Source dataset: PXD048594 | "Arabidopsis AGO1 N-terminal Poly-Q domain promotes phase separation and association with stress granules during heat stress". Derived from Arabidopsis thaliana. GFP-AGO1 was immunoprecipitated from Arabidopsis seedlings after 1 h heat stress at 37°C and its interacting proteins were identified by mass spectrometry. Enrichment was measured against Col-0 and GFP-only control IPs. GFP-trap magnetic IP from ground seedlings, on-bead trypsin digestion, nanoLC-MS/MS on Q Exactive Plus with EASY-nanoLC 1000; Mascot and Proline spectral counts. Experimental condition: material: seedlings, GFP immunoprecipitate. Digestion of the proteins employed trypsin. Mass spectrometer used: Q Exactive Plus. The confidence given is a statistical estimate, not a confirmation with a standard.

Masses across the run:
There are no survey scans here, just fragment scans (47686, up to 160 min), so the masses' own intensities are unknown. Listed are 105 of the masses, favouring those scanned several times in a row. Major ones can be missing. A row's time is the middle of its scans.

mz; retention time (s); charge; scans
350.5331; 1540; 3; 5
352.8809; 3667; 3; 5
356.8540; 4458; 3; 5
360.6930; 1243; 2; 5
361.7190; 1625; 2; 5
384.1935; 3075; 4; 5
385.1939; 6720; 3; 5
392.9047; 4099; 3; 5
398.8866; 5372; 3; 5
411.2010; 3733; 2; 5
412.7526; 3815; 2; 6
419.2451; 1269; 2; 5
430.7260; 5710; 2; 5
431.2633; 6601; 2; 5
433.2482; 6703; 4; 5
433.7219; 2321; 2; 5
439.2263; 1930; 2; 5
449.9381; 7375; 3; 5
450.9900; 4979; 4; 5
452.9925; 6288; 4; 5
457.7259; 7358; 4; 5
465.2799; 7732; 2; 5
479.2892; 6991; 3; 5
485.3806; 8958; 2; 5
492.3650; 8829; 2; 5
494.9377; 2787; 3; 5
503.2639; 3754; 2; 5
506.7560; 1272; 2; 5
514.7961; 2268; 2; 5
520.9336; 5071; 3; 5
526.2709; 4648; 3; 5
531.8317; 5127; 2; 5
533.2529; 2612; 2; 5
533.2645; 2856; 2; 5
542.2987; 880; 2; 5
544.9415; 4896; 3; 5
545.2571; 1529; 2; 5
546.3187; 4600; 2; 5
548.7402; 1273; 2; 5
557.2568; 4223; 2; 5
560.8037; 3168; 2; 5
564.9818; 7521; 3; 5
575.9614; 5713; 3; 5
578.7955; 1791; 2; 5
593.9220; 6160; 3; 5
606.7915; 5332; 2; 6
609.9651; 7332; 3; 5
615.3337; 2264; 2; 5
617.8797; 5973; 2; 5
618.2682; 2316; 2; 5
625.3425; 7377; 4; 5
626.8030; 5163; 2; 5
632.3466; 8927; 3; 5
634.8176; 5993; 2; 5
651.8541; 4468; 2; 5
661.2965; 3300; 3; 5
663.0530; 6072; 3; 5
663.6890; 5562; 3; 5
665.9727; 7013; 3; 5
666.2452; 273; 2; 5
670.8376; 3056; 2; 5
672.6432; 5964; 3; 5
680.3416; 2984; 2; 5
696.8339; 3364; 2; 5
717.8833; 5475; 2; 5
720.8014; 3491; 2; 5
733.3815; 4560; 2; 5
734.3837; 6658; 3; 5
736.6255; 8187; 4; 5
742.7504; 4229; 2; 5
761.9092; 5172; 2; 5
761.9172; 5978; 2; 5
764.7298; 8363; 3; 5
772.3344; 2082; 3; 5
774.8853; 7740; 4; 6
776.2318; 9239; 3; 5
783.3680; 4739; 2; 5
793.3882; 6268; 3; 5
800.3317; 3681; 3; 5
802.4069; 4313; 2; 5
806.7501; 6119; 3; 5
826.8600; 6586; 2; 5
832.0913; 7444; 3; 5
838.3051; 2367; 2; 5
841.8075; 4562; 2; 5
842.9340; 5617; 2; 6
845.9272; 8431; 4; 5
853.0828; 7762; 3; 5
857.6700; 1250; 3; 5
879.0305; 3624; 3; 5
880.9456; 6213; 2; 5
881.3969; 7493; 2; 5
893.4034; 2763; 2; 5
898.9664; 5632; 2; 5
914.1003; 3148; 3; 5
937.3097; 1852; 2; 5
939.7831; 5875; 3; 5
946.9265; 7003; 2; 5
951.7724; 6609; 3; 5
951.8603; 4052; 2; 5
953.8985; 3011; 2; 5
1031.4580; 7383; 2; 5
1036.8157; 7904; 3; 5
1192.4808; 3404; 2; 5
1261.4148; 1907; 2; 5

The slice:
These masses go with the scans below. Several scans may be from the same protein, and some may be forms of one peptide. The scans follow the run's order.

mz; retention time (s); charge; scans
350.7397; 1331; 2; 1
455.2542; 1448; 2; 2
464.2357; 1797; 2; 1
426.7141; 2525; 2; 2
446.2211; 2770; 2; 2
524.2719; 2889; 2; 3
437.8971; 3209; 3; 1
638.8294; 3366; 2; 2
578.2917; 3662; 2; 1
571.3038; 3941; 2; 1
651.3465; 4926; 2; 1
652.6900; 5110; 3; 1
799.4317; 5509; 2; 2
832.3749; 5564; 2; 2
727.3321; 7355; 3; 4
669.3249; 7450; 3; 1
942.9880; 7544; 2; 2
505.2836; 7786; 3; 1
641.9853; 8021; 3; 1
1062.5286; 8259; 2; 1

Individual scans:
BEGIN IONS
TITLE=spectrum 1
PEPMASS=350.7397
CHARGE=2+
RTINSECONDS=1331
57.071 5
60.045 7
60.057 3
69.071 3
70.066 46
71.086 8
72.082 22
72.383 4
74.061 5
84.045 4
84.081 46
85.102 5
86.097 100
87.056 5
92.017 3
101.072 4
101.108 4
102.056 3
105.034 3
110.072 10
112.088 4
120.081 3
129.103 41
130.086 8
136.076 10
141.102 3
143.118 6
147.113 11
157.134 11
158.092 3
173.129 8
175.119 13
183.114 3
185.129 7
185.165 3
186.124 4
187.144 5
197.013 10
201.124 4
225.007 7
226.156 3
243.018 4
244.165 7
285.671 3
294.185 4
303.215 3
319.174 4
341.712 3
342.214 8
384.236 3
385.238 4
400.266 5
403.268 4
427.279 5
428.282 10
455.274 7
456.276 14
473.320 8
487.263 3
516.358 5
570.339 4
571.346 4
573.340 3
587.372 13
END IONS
Explained peaks: -
Peptide: no confident match

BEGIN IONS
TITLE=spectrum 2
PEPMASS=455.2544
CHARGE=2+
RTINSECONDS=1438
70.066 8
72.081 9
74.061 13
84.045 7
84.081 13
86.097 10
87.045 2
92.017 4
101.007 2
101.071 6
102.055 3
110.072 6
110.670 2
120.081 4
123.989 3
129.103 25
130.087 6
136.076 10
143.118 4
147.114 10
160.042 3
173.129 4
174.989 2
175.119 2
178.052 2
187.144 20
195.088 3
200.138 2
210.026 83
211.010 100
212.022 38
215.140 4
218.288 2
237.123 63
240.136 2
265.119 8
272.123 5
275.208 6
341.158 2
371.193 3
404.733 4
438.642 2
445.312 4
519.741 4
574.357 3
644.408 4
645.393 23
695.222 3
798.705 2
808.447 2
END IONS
Explained peaks:
mz,ion
72.081,imm V
74.061,a_1
84.045,imm E-18
84.081,imm K-17
102.055,imm E
129.103,y_1-18
130.087,y_1-17
136.076,imm Y
147.114,y_1
237.123,a_2
265.119,b_2
272.123,internal AEA
275.208,y_2
371.193,internal AEAV
404.733,y_7^2
445.312,y_4
574.357,y_5
645.393,y_6
Peptide: TYAEAVKK
Match confidence: 0.99
Next best: n/a
Source protein: UDP-D-apiose/UDP-D-xylose synthase 1 (AXS1, Q9ZUY6)

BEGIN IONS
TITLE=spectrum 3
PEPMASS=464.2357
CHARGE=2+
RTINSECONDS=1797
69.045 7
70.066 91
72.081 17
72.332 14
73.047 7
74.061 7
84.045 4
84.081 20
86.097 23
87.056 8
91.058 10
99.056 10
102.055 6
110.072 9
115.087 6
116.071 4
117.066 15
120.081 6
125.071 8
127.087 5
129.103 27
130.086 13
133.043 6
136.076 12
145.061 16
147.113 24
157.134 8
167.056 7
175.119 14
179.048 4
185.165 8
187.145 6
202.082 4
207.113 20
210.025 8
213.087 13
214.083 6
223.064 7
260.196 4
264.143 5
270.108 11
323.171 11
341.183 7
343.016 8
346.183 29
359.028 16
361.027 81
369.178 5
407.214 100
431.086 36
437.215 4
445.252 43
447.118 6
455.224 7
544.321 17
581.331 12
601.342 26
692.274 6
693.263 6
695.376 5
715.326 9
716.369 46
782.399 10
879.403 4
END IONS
Explained peaks:
mz,ion
70.066,imm P
72.081,imm V
87.056,a_2
175.119,y_1
213.087,internal PN[+0.9840]
270.108,internal GPN[+0.9840]
346.183,y_4
369.178,internal PN[+0.9840]GV
407.214,y_9^2
445.252,y_5
544.321,y_6
601.342,y_7
716.369,y_8
Peptide: GGPN[+0.9840]GVVGGGR
Match confidence: 0.99
Next best: n/a
Source protein: THO complex subunit 4C (ALY3, Q94EH8)

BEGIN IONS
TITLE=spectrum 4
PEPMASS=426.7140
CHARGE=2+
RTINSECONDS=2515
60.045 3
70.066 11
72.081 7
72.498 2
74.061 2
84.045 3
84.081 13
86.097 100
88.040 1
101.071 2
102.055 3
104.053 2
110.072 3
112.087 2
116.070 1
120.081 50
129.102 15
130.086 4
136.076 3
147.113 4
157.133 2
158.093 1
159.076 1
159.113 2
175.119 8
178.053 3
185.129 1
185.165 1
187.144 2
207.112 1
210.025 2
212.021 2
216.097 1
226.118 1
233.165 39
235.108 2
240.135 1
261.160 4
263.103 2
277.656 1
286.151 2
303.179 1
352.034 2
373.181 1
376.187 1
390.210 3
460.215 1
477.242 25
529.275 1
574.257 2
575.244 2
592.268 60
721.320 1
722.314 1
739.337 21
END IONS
Explained peaks:
mz,ion
60.045,imm S
84.045,imm Q-17
86.097,imm L/I
88.040,imm D
101.071,imm Q
112.087,imm R-17
120.081,imm F
158.093,y_1-17
175.119,y_1
216.097,internal SQ
233.165,a_2
235.108,internal FD-28
261.160,b_2
263.103,internal FD
286.151,y_2-17
303.179,y_2
373.181,y_3-17
376.187,b_3
390.210,y_3
460.215,y_4-17
477.242,y_4
574.257,y_5-18
575.244,y_5-17
592.268,y_5
721.320,y_6-18
722.314,y_6-17
739.337,y_6
Peptide: LFDSSQR
Match confidence: 0.95
Next best: n/a
Source protein: P-loop containing nucleoside triphosphate hydrolases superfamily protein (MEE13.8, F4K1G7)

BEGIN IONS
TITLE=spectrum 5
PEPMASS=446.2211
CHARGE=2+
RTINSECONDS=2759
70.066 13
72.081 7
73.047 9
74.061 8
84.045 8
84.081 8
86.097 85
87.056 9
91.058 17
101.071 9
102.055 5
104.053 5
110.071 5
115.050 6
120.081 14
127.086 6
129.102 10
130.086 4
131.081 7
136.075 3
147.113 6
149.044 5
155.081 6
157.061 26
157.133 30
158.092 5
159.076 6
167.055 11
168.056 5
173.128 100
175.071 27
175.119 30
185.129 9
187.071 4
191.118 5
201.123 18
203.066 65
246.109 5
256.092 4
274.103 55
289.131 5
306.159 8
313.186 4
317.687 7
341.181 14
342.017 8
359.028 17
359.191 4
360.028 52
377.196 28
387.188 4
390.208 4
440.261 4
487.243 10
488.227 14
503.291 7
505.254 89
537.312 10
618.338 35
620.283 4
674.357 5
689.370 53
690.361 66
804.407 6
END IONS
Explained peaks:
mz,ion
84.045,imm Q-17
86.097,imm L/I
101.071,imm Q
104.053,imm M
157.133,internal AI-28
158.092,y_1-17
159.076,internal DA-28
175.071,a_2
175.119,y_1
185.129,internal AI
187.071,internal DA
203.066,b_2
246.109,a_3
256.092,b_3-18
274.103,b_3
289.131,y_2-17
306.159,y_2
313.186,internal AIQ
359.191,a_4
377.196,y_3
387.188,b_4
487.243,y_4-18
488.227,y_4-17
505.254,y_4
618.338,y_5
689.370,y_6
804.407,y_7
Peptide: SDAIQAMR
Match confidence: 0.99
Next best: n/a
Source protein: THO complex subunit 4C (ALY3, Q94EH8)

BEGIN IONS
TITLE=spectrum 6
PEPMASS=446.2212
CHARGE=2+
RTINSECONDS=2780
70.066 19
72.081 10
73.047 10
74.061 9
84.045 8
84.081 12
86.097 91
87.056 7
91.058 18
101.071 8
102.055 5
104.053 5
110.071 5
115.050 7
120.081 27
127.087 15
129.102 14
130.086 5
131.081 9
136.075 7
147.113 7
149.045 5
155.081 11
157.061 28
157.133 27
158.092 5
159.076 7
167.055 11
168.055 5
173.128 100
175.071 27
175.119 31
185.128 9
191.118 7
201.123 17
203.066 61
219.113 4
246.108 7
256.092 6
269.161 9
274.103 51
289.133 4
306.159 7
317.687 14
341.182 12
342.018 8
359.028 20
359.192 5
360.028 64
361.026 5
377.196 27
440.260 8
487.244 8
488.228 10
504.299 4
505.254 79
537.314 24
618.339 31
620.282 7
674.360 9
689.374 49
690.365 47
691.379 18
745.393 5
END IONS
The same precursor as scan 5 and at about the same time. The peaks in common include scan 5's b_2, b_3, y_1, y_2, y_3, y_4, y_5 and y_6.
Explained peaks:
mz,ion
84.045,imm Q-17
86.097,imm L/I
101.071,imm Q
104.053,imm M
157.133,internal AI-28
158.092,y_1-17
175.071,a_2
175.119,y_1
185.128,internal AI
203.066,b_2
246.108,a_3
256.092,b_3-18
274.103,b_3
289.133,y_2-17
306.159,y_2
377.196,y_3
487.244,y_4-18
488.228,y_4-17
505.254,y_4
618.339,y_5
689.374,y_6
Peptide: SDAIQAMR
Match confidence: 0.99
Next best: n/a
Source protein: THO complex subunit 4C (ALY3, Q94EH8)

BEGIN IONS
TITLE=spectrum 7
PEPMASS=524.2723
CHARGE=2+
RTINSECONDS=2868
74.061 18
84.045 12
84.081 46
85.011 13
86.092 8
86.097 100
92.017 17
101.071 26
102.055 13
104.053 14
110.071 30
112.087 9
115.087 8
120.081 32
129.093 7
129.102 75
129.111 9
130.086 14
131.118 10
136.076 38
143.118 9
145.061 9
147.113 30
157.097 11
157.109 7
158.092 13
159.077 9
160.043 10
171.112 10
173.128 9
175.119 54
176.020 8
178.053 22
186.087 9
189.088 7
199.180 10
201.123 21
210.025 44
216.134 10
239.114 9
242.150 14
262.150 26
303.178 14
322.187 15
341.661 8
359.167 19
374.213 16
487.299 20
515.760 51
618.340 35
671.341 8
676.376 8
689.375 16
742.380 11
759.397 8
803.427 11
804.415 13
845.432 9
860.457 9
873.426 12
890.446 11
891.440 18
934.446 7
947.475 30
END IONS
Against scan 6, this peptide measures about 156.10 Da heavier. Recurring here: scan 6's y_1, y_5 and y_6. Moved by the same mass: that scan's b_2 to 359.167 (b_3 here).
Explained peaks:
mz,ion
84.045,imm Q-17
86.097,imm L/I
101.071,imm Q
104.053,imm M
112.087,imm R-17
129.111,a_1
157.109,y_1-18
158.092,y_1-17
175.119,y_1
359.167,b_3
515.760,precursor-17^2
618.340,y_5
671.341,b_6
689.375,y_6
742.380,b_7
804.415,y_7
845.432,a_8
873.426,b_8
891.440,y_8
Peptide: RSDAIQAMR
Match confidence: 0.99
Next best: n/a
Source protein: THO complex subunit 4C (ALY3, Q94EH8)

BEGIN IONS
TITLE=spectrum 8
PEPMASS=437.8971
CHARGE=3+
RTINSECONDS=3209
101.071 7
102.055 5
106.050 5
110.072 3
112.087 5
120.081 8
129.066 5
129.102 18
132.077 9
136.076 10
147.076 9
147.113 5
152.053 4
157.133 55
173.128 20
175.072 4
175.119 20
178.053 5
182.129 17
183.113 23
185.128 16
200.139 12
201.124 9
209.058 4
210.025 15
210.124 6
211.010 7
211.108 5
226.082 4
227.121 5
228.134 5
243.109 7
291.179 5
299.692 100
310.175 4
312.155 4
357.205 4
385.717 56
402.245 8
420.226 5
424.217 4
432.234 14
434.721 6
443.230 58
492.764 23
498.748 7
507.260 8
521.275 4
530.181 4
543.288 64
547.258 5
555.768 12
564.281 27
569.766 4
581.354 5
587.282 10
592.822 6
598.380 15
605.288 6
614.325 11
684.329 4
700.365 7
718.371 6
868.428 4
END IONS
Explained peaks:
mz,ion
101.071,imm Q
112.087,imm R-17
157.133,a_2
175.119,y_1
185.128,b_2
200.139,internal LN-28
228.134,internal LN
243.109,internal NQ
291.179,y_5-17^2
299.692,y_5^2
357.205,y_6^2
385.717,y_7^2
434.721,y_8-17^2
443.230,y_8^2
498.748,y_9-17^2
507.260,y_9^2
555.768,y_10-17^2
564.281,y_10^2
581.354,y_5-17
598.380,y_5
868.428,y_8-17
Peptide: ALNQN[+0.9840]GDPLGRR
Match confidence: 0.99
Next best: n/a
Source protein: P-loop containing nucleoside triphosphate hydrolases superfamily protein (MEE13.8, F4K1G7)

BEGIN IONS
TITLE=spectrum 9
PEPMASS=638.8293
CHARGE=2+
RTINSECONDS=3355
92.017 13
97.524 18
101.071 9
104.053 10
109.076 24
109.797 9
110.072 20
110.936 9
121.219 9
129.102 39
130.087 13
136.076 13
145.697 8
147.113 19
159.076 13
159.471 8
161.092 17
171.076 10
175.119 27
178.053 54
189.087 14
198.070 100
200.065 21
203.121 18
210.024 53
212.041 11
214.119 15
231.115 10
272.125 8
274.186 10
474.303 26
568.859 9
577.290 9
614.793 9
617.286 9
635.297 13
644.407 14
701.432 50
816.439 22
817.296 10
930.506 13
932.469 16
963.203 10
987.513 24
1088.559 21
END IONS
Explained peaks:
mz,ion
161.092,a_2
171.076,b_2-18
175.119,y_1
189.087,b_2
272.125,b_3-18
274.186,y_2
474.303,y_4
644.407,y_6
701.432,y_7
930.506,y_9
987.513,y_10
1088.559,y_11
Peptide: STTGNDGGITVVR
Match confidence: 0.99
Next best: n/a
Source protein: AT-hook motif nuclear-localized protein 1 (AHL1, Q8VYJ2)

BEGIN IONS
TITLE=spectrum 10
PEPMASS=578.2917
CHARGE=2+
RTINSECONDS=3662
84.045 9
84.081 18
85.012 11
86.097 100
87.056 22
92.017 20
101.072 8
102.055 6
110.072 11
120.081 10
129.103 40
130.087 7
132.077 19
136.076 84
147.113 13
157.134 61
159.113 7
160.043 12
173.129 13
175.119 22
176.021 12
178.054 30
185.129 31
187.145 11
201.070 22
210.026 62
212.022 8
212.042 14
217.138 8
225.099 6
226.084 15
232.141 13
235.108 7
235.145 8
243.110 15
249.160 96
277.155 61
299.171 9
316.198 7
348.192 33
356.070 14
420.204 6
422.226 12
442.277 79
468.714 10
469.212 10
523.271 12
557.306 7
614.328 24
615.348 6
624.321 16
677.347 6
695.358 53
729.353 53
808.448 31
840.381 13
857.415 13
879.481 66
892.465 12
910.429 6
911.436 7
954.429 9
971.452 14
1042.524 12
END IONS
Against scan 8, the neutral mass is about 156.10 Da lighter. Shared peaks include that scan's b_2 and y_1. Moved by the same mass: that scan's y_5 to 442.277 (y_4 here).
Explained peaks:
mz,ion
84.045,imm Q-17
86.097,imm L/I
87.056,imm N
101.072,imm Q
157.134,a_2
175.119,y_1
185.129,b_2
232.141,y_2
299.171,b_3
420.204,y_8-18^2
442.277,y_4
557.306,y_5
614.328,y_6
729.353,y_7
840.381,y_8-17
857.415,y_8
954.429,y_9-17
971.452,y_9
Peptide: ALNQN[+0.9840]GDPLGR
Match confidence: 0.99
Next best: n/a
Source protein: P-loop containing nucleoside triphosphate hydrolases superfamily protein (MEE13.8, F4K1G7)

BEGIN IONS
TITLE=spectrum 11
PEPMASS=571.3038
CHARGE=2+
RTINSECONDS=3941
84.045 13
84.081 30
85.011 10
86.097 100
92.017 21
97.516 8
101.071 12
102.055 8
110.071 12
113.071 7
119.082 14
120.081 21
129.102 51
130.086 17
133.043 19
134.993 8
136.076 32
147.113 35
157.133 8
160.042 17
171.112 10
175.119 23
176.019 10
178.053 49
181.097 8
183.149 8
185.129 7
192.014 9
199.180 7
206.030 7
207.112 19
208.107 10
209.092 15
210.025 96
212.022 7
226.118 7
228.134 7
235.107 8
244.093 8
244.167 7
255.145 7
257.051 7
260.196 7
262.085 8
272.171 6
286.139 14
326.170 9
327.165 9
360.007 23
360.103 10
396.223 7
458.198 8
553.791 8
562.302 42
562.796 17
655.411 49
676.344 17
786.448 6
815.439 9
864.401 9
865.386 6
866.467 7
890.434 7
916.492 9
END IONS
Explained peaks:
mz,ion
84.045,imm Q-17
84.081,imm K-17
86.097,imm L/I
101.071,a_1
129.102,y_1-18
130.086,y_1-17
133.043,imm C(cam)
147.113,y_1
208.107,b_2-18
209.092,b_2-17
226.118,b_2
260.196,y_2
327.165,b_3
396.223,internal PINA
562.302,precursor-18^2
562.796,precursor-17^2
655.411,y_6
815.439,y_7
864.401,b_8-18
865.386,b_8-17
916.492,y_8
Peptide: QPTC[+57.0215]PINALK
Match confidence: 0.99
Next best: n/a
Source protein: Hydrophobic seed protein domain-containing protein (C24_LOCUS5120, A0A5S9WRI7)

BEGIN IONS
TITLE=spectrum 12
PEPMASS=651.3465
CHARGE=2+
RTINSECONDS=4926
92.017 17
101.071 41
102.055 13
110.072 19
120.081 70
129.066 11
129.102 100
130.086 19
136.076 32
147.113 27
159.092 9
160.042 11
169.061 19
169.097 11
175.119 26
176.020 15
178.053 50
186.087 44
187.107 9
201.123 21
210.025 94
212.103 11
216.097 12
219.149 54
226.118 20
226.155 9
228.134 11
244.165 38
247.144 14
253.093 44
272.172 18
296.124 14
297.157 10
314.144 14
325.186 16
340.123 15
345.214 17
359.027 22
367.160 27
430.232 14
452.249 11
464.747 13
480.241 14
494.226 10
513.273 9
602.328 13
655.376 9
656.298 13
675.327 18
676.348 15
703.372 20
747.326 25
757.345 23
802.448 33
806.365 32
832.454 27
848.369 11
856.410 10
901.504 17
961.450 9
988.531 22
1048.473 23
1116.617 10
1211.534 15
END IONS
Explained peaks:
mz,ion
101.071,imm Q
129.102,y_1-18
130.086,y_1-17
147.113,y_1
159.092,imm W
169.061,b_2-17
186.087,b_2
226.155,y_2-18
244.165,y_2
314.144,b_3
345.214,y_3
602.328,y_5
703.372,y_6
802.448,y_7
901.504,y_8
988.531,y_9
1116.617,y_10
Peptide: GQQSVVTWATPK
Match confidence: 0.99
Next best: n/a
Source protein: Receptor-like cytoplasmic kinase 1 (CARK1, Q9LUT0)

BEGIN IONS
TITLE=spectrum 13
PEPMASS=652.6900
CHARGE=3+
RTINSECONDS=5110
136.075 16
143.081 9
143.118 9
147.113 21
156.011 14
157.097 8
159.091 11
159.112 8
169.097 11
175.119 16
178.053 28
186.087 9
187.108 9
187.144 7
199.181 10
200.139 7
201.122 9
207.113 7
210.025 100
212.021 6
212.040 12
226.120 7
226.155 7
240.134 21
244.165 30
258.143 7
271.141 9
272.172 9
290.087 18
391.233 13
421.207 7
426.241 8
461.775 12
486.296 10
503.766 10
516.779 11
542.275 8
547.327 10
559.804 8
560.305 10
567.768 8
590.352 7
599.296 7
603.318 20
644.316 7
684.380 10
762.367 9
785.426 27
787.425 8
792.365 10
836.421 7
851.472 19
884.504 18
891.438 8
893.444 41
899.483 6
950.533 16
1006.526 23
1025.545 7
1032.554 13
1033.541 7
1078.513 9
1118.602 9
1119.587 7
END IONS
Explained peaks:
mz,ion
143.081,b_2
147.113,y_1
271.141,b_3
426.241,b_9^2
486.296,y_4-17
503.766,y_9^2
590.352,y_5
836.421,y_7
851.472,b_9
893.444,y_8
1006.526,y_9
Peptide: AAQAKPVQGVLGMDSEKVK
Match confidence: 0.90
Next best: n/a
Source protein: P-loop containing nucleoside triphosphate hydrolases superfamily protein (MEE13.8, F4K1G7)

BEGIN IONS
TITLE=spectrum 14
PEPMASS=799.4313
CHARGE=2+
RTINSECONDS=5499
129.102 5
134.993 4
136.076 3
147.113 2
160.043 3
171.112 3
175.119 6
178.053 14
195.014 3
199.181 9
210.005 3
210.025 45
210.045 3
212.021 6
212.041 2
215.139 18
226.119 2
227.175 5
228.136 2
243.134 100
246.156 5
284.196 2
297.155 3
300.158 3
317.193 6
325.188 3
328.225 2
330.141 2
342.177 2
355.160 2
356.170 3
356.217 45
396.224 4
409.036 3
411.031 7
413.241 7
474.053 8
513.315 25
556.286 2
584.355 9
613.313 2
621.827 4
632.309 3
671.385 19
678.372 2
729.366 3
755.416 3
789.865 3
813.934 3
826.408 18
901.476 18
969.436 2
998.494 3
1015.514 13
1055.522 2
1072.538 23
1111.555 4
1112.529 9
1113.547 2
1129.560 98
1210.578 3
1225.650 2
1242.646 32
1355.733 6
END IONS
Explained peaks:
mz,ion
171.112,internal LG
175.119,y_1
199.181,internal IL-28
215.139,a_2
227.175,internal IL
228.136,internal LGG
243.134,b_2
246.156,y_2
284.196,internal ILG
317.193,y_3
328.225,a_3
330.141,internal GGNT
342.177,internal LGGN
356.217,b_3
413.241,internal EILG
513.315,y_5
584.355,y_6
613.313,y_13-17^2
621.827,y_13^2
671.385,y_7
678.372,y_14^2
901.476,y_9
998.494,y_10-17
1015.514,y_10
1055.522,y_11-17
1072.538,y_11
1111.555,y_12-18
1112.529,y_12-17
1129.560,y_12
1242.646,y_13
1355.733,y_14
Peptide: LEILGGNTESAPVAAR
Match confidence: 0.99
Next best: n/a
Source protein: THO complex subunit 4C (ALY3, Q94EH8)

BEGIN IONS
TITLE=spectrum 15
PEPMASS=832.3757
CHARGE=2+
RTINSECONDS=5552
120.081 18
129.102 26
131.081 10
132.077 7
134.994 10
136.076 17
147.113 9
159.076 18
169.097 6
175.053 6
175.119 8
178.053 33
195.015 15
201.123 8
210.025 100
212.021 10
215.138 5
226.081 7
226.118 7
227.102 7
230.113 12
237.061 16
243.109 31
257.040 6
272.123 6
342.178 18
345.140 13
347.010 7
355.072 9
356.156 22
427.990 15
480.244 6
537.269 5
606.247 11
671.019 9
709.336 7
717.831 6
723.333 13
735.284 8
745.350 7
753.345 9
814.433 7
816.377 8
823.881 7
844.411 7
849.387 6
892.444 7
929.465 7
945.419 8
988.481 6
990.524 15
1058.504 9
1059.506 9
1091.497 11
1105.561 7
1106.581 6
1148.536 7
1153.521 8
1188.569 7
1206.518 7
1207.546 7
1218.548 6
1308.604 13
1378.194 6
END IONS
Explained peaks:
mz,ion
131.081,a_2
136.076,imm Y
159.076,b_2
230.113,b_3
342.178,b_7-18^2
345.140,b_4
356.156,y_3
606.247,y_5
717.831,y_12^2
723.333,b_13^2
735.284,y_6
753.345,y_13^2
816.377,b_8
929.465,b_9
1058.504,b_10
1059.506,b_10 iso1
1091.497,y_9
1206.518,y_10
1308.604,b_12
Peptide: SAADLDKDLESYHAE
Match confidence: 0.99
Next best: n/a
Source protein: THO complex subunit 4C (ALY3, Q94EH8)

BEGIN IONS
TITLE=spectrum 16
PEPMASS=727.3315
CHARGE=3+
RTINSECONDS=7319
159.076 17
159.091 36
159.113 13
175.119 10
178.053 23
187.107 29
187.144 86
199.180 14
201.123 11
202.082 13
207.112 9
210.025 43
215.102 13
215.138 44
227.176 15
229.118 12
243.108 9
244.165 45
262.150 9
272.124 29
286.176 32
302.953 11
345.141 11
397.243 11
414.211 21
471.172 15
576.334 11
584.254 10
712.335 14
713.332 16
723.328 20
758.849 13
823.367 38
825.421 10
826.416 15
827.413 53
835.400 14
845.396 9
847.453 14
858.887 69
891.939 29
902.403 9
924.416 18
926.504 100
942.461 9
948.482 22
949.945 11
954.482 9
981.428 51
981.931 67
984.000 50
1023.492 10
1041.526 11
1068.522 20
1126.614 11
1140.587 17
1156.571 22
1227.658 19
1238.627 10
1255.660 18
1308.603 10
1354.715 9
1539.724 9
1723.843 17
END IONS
Relative to scan 15, this peptide measures about 516.24 Da heavier. The peaks in common include that scan's b_2, b_4, b_12 and b_13^2.
Explained peaks:
mz,ion
159.076,b_2
201.123,y_2-18
345.141,b_4
723.328,b_13^2
758.849,b_14^2
823.367,b_15^2
858.887,b_16^2
924.416,b_17^2
981.428,b_18^2
981.931,b_18^2 iso1
1308.603,b_12
Peptide: SAADLDKDLESYHAEAMNIS
Match confidence: 0.90
Next best: n/a
Source protein: THO complex subunit 4C (ALY3, Q94EH8)

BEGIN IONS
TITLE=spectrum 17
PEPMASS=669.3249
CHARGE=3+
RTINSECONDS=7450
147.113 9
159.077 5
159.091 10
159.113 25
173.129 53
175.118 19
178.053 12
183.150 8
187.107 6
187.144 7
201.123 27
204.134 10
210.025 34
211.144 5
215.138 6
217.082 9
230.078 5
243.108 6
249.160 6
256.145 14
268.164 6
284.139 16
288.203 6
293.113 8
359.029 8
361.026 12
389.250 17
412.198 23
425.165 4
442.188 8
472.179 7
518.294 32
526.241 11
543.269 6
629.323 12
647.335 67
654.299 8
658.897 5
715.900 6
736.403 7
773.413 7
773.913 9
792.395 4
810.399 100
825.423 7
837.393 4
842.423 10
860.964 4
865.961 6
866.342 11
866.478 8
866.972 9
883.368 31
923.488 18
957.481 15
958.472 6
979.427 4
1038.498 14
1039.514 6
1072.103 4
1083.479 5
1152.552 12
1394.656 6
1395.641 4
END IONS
Explained peaks:
mz,ion
159.091,imm W
173.129,a_2
175.118,y_1
183.150,internal LP-28
187.144,internal TL-28
201.123,b_2
211.144,internal LP
215.138,internal TL
230.078,internal ND
243.108,internal QN
256.145,internal PW-28
284.139,internal PW
288.203,y_2
293.113,internal YE
389.250,y_3
412.198,internal PWQ
472.179,internal NQND
518.294,y_4
526.241,internal PWQN
629.323,y_5-18
647.335,y_5
654.299,internal PWQNQ
792.395,y_6-18
810.399,y_6
837.393,b_7-17
923.488,y_7
1083.479,b_9
1152.552,y_9
1394.656,y_11
Peptide: SLPWQNQNDLYEETLR
Match confidence: 0.99
Next best: n/a
Source protein: THO complex subunit 4C (ALY3, Q94EH8)

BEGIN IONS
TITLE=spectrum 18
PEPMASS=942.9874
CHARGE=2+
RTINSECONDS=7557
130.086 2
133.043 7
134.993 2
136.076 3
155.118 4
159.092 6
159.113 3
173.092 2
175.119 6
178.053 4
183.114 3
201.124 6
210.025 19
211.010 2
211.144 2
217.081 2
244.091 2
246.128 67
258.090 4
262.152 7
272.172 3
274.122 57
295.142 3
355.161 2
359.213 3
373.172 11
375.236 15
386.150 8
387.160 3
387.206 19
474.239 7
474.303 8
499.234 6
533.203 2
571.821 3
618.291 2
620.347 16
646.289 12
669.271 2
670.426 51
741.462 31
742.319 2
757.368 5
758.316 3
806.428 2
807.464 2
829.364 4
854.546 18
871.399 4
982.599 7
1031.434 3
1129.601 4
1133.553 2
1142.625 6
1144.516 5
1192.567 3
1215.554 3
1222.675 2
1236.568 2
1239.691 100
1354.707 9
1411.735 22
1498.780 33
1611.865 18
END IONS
Explained peaks:
mz,ion
133.043,a_1
175.119,y_1
183.114,internal LS-18
201.124,internal LS
246.128,a_2
258.090,internal PC[+57.0215]
262.152,y_2
274.122,b_2
359.213,a_3
373.172,internal LSGD
375.236,y_3
386.150,internal PC[+57.0215]Q
387.206,b_3
474.239,b_4
474.303,y_4
499.234,internal PC[+57.0215]QL
571.821,y_10^2
618.291,a_6
620.347,y_11^2
646.289,b_6
670.426,y_6
741.462,y_7
806.428,y_15^2
854.546,y_8
982.599,y_9
1031.434,b_9
1142.625,y_10
1144.516,b_10
1215.554,b_11
1222.675,y_11-17
1239.691,y_11
1354.707,y_12
1411.735,y_13
1498.780,y_14
1611.865,y_15
Peptide: C[+57.0215]ILSGDPC[+57.0215]QLAPVVLSR
Match confidence: 0.99
Next best: n/a
Source protein: P-loop containing nucleoside triphosphate hydrolases superfamily protein (MEE13.8, F4K1G7)

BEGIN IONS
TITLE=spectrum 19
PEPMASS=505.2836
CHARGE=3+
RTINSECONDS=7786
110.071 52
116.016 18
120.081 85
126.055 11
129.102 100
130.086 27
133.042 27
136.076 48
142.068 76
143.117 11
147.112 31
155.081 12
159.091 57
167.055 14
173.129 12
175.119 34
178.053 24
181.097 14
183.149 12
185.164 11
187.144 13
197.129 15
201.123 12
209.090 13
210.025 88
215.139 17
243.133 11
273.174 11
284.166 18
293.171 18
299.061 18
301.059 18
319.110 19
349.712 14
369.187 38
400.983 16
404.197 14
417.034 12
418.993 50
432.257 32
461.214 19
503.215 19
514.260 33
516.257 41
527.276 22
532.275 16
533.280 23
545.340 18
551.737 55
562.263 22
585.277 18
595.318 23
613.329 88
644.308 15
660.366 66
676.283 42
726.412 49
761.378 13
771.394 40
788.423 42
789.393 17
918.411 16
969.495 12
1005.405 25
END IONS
Explained peaks:
mz,ion
129.102,y_1-18
130.086,y_1-17
147.112,y_1
215.139,a_2
243.133,b_2
273.174,y_4^2
432.257,y_3
514.260,b_4
533.280,b_9-17^2
545.340,y_4
595.318,b_5-18
613.329,b_5
660.366,y_5
726.412,b_6
771.394,y_6-17
788.423,y_6
969.495,b_8
Peptide: ELRDVLQDLERK
Match confidence: 0.99
Next best: n/a
Source protein: P-loop containing nucleoside triphosphate hydrolases superfamily protein (MEE13.8, F4K1G7)

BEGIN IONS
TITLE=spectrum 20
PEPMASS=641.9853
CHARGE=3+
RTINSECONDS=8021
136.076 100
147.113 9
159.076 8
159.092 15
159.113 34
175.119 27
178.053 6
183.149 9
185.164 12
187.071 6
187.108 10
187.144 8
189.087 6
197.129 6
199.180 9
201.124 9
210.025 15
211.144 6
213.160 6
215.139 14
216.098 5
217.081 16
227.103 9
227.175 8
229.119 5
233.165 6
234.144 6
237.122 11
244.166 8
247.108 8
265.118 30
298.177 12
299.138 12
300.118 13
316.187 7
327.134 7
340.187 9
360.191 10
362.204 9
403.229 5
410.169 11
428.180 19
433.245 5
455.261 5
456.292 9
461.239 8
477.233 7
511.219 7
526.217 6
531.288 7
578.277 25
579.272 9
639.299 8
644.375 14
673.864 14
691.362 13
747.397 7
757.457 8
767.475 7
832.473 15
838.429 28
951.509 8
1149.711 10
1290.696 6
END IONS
Explained peaks:
mz,ion
175.119,y_1
201.124,a_2
229.119,b_2
403.229,y_3
531.288,y_4
644.375,y_5
757.457,y_6
Peptide: IDEFTSQMSQLLQVER
Match confidence: 0.90
Next best: n/a
Source protein: P-loop containing nucleoside triphosphate hydrolases superfamily protein (MEE13.8, F4K1G7)

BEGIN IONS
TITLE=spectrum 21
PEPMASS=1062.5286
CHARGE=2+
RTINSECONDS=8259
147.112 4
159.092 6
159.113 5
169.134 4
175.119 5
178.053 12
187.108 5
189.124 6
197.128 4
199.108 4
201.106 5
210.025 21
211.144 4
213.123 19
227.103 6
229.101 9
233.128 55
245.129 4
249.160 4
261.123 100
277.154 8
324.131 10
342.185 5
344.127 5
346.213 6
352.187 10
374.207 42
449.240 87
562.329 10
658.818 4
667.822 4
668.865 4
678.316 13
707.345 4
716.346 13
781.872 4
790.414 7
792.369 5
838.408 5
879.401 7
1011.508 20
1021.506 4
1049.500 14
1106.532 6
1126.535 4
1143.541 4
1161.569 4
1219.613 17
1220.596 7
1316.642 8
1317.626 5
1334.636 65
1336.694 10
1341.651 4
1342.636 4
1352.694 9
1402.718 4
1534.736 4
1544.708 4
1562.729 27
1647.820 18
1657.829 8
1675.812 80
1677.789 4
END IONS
Explained peaks:
mz,ion
189.124,y_2
201.106,internal PM-28
211.144,internal LP
229.101,internal PM
233.128,internal PY-28
249.160,internal YL-28
261.123,internal PY
277.154,internal YL
324.131,b_3
342.185,internal PML
344.127,internal DPM
352.187,y_3
374.207,internal LPY
449.240,y_4
562.329,y_5
658.818,b_15-18^2
667.822,b_15^2
678.316,b_7
707.345,b_16-18^2
716.346,b_16^2
781.872,b_17^2
790.414,y_7
792.369,b_9
838.408,b_18^2
879.401,b_10
1021.506,a_12
1049.500,b_12
1106.532,b_13
1219.613,b_14
1316.642,b_15-18
1334.636,b_15
1534.736,a_17
1544.708,b_17-18
1562.729,b_17
1647.820,a_18
1675.812,b_18
Peptide: HADPGSLGGSGLGLDPMLPYLG
Match confidence: 0.99
Next best: n/a
Source protein: P-loop containing nucleoside triphosphate hydrolases superfamily protein (MEE13.8, F4K1G7)

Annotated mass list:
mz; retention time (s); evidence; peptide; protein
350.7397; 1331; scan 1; unlabelled; -
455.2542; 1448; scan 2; TYAEAVKK; AXS1
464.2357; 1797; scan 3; GGPN[+0.9840]GVVGGGR; ALY3
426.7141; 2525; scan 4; LFDSSQR; MEE13.8
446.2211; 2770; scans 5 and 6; SDAIQAMR; ALY3
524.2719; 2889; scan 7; RSDAIQAMR; ALY3
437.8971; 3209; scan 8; ALNQN[+0.9840]GDPLGRR; MEE13.8
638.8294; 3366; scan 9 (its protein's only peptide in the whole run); STTGNDGGITVVR; AHL1 (rests on one peptide)
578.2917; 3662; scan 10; ALNQN[+0.9840]GDPLGR; MEE13.8
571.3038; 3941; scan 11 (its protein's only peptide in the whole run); QPTC[+57.0215]PINALK; Hydrophobic seed protein domain-containing protein (A0A5S9WRI7) (rests on one peptide)
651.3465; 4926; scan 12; GQQSVVTWATPK; CARK1
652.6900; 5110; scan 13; AAQAKPVQGVLGMDSEKVK; MEE13.8
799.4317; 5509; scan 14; LEILGGNTESAPVAAR; ALY3
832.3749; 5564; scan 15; SAADLDKDLESYHAE; ALY3
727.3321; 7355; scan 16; SAADLDKDLESYHAEAMNIS; ALY3
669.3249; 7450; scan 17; SLPWQNQNDLYEETLR; ALY3
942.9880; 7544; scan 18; C[+57.0215]ILSGDPC[+57.0215]QLAPVVLSR; MEE13.8
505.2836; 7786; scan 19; ELRDVLQDLERK; MEE13.8
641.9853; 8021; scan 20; IDEFTSQMSQLLQVER; MEE13.8
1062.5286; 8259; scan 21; HADPGSLGGSGLGLDPMLPYLG; MEE13.8

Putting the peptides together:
- Scans 3, 5, 6, 7, 14, 15, 16 and 17: 7 peptides of THO complex subunit 4C (ALY3, Q94EH8). These scans cover residues 40-50, 81-96, 157-165, 179-194 and 276-295 of its 295 residues.
- Scans 4, 8, 10, 13, 18, 19, 20 and 21: 8 peptides of P-loop containing nucleoside triphosphate hydrolases superfamily protein (MEE13.8, F4K1G7). These scans cover residues 106-117, 198-209, 240-258, 264-279, 486-492, 688-704 and 940-961 of its 961 residues.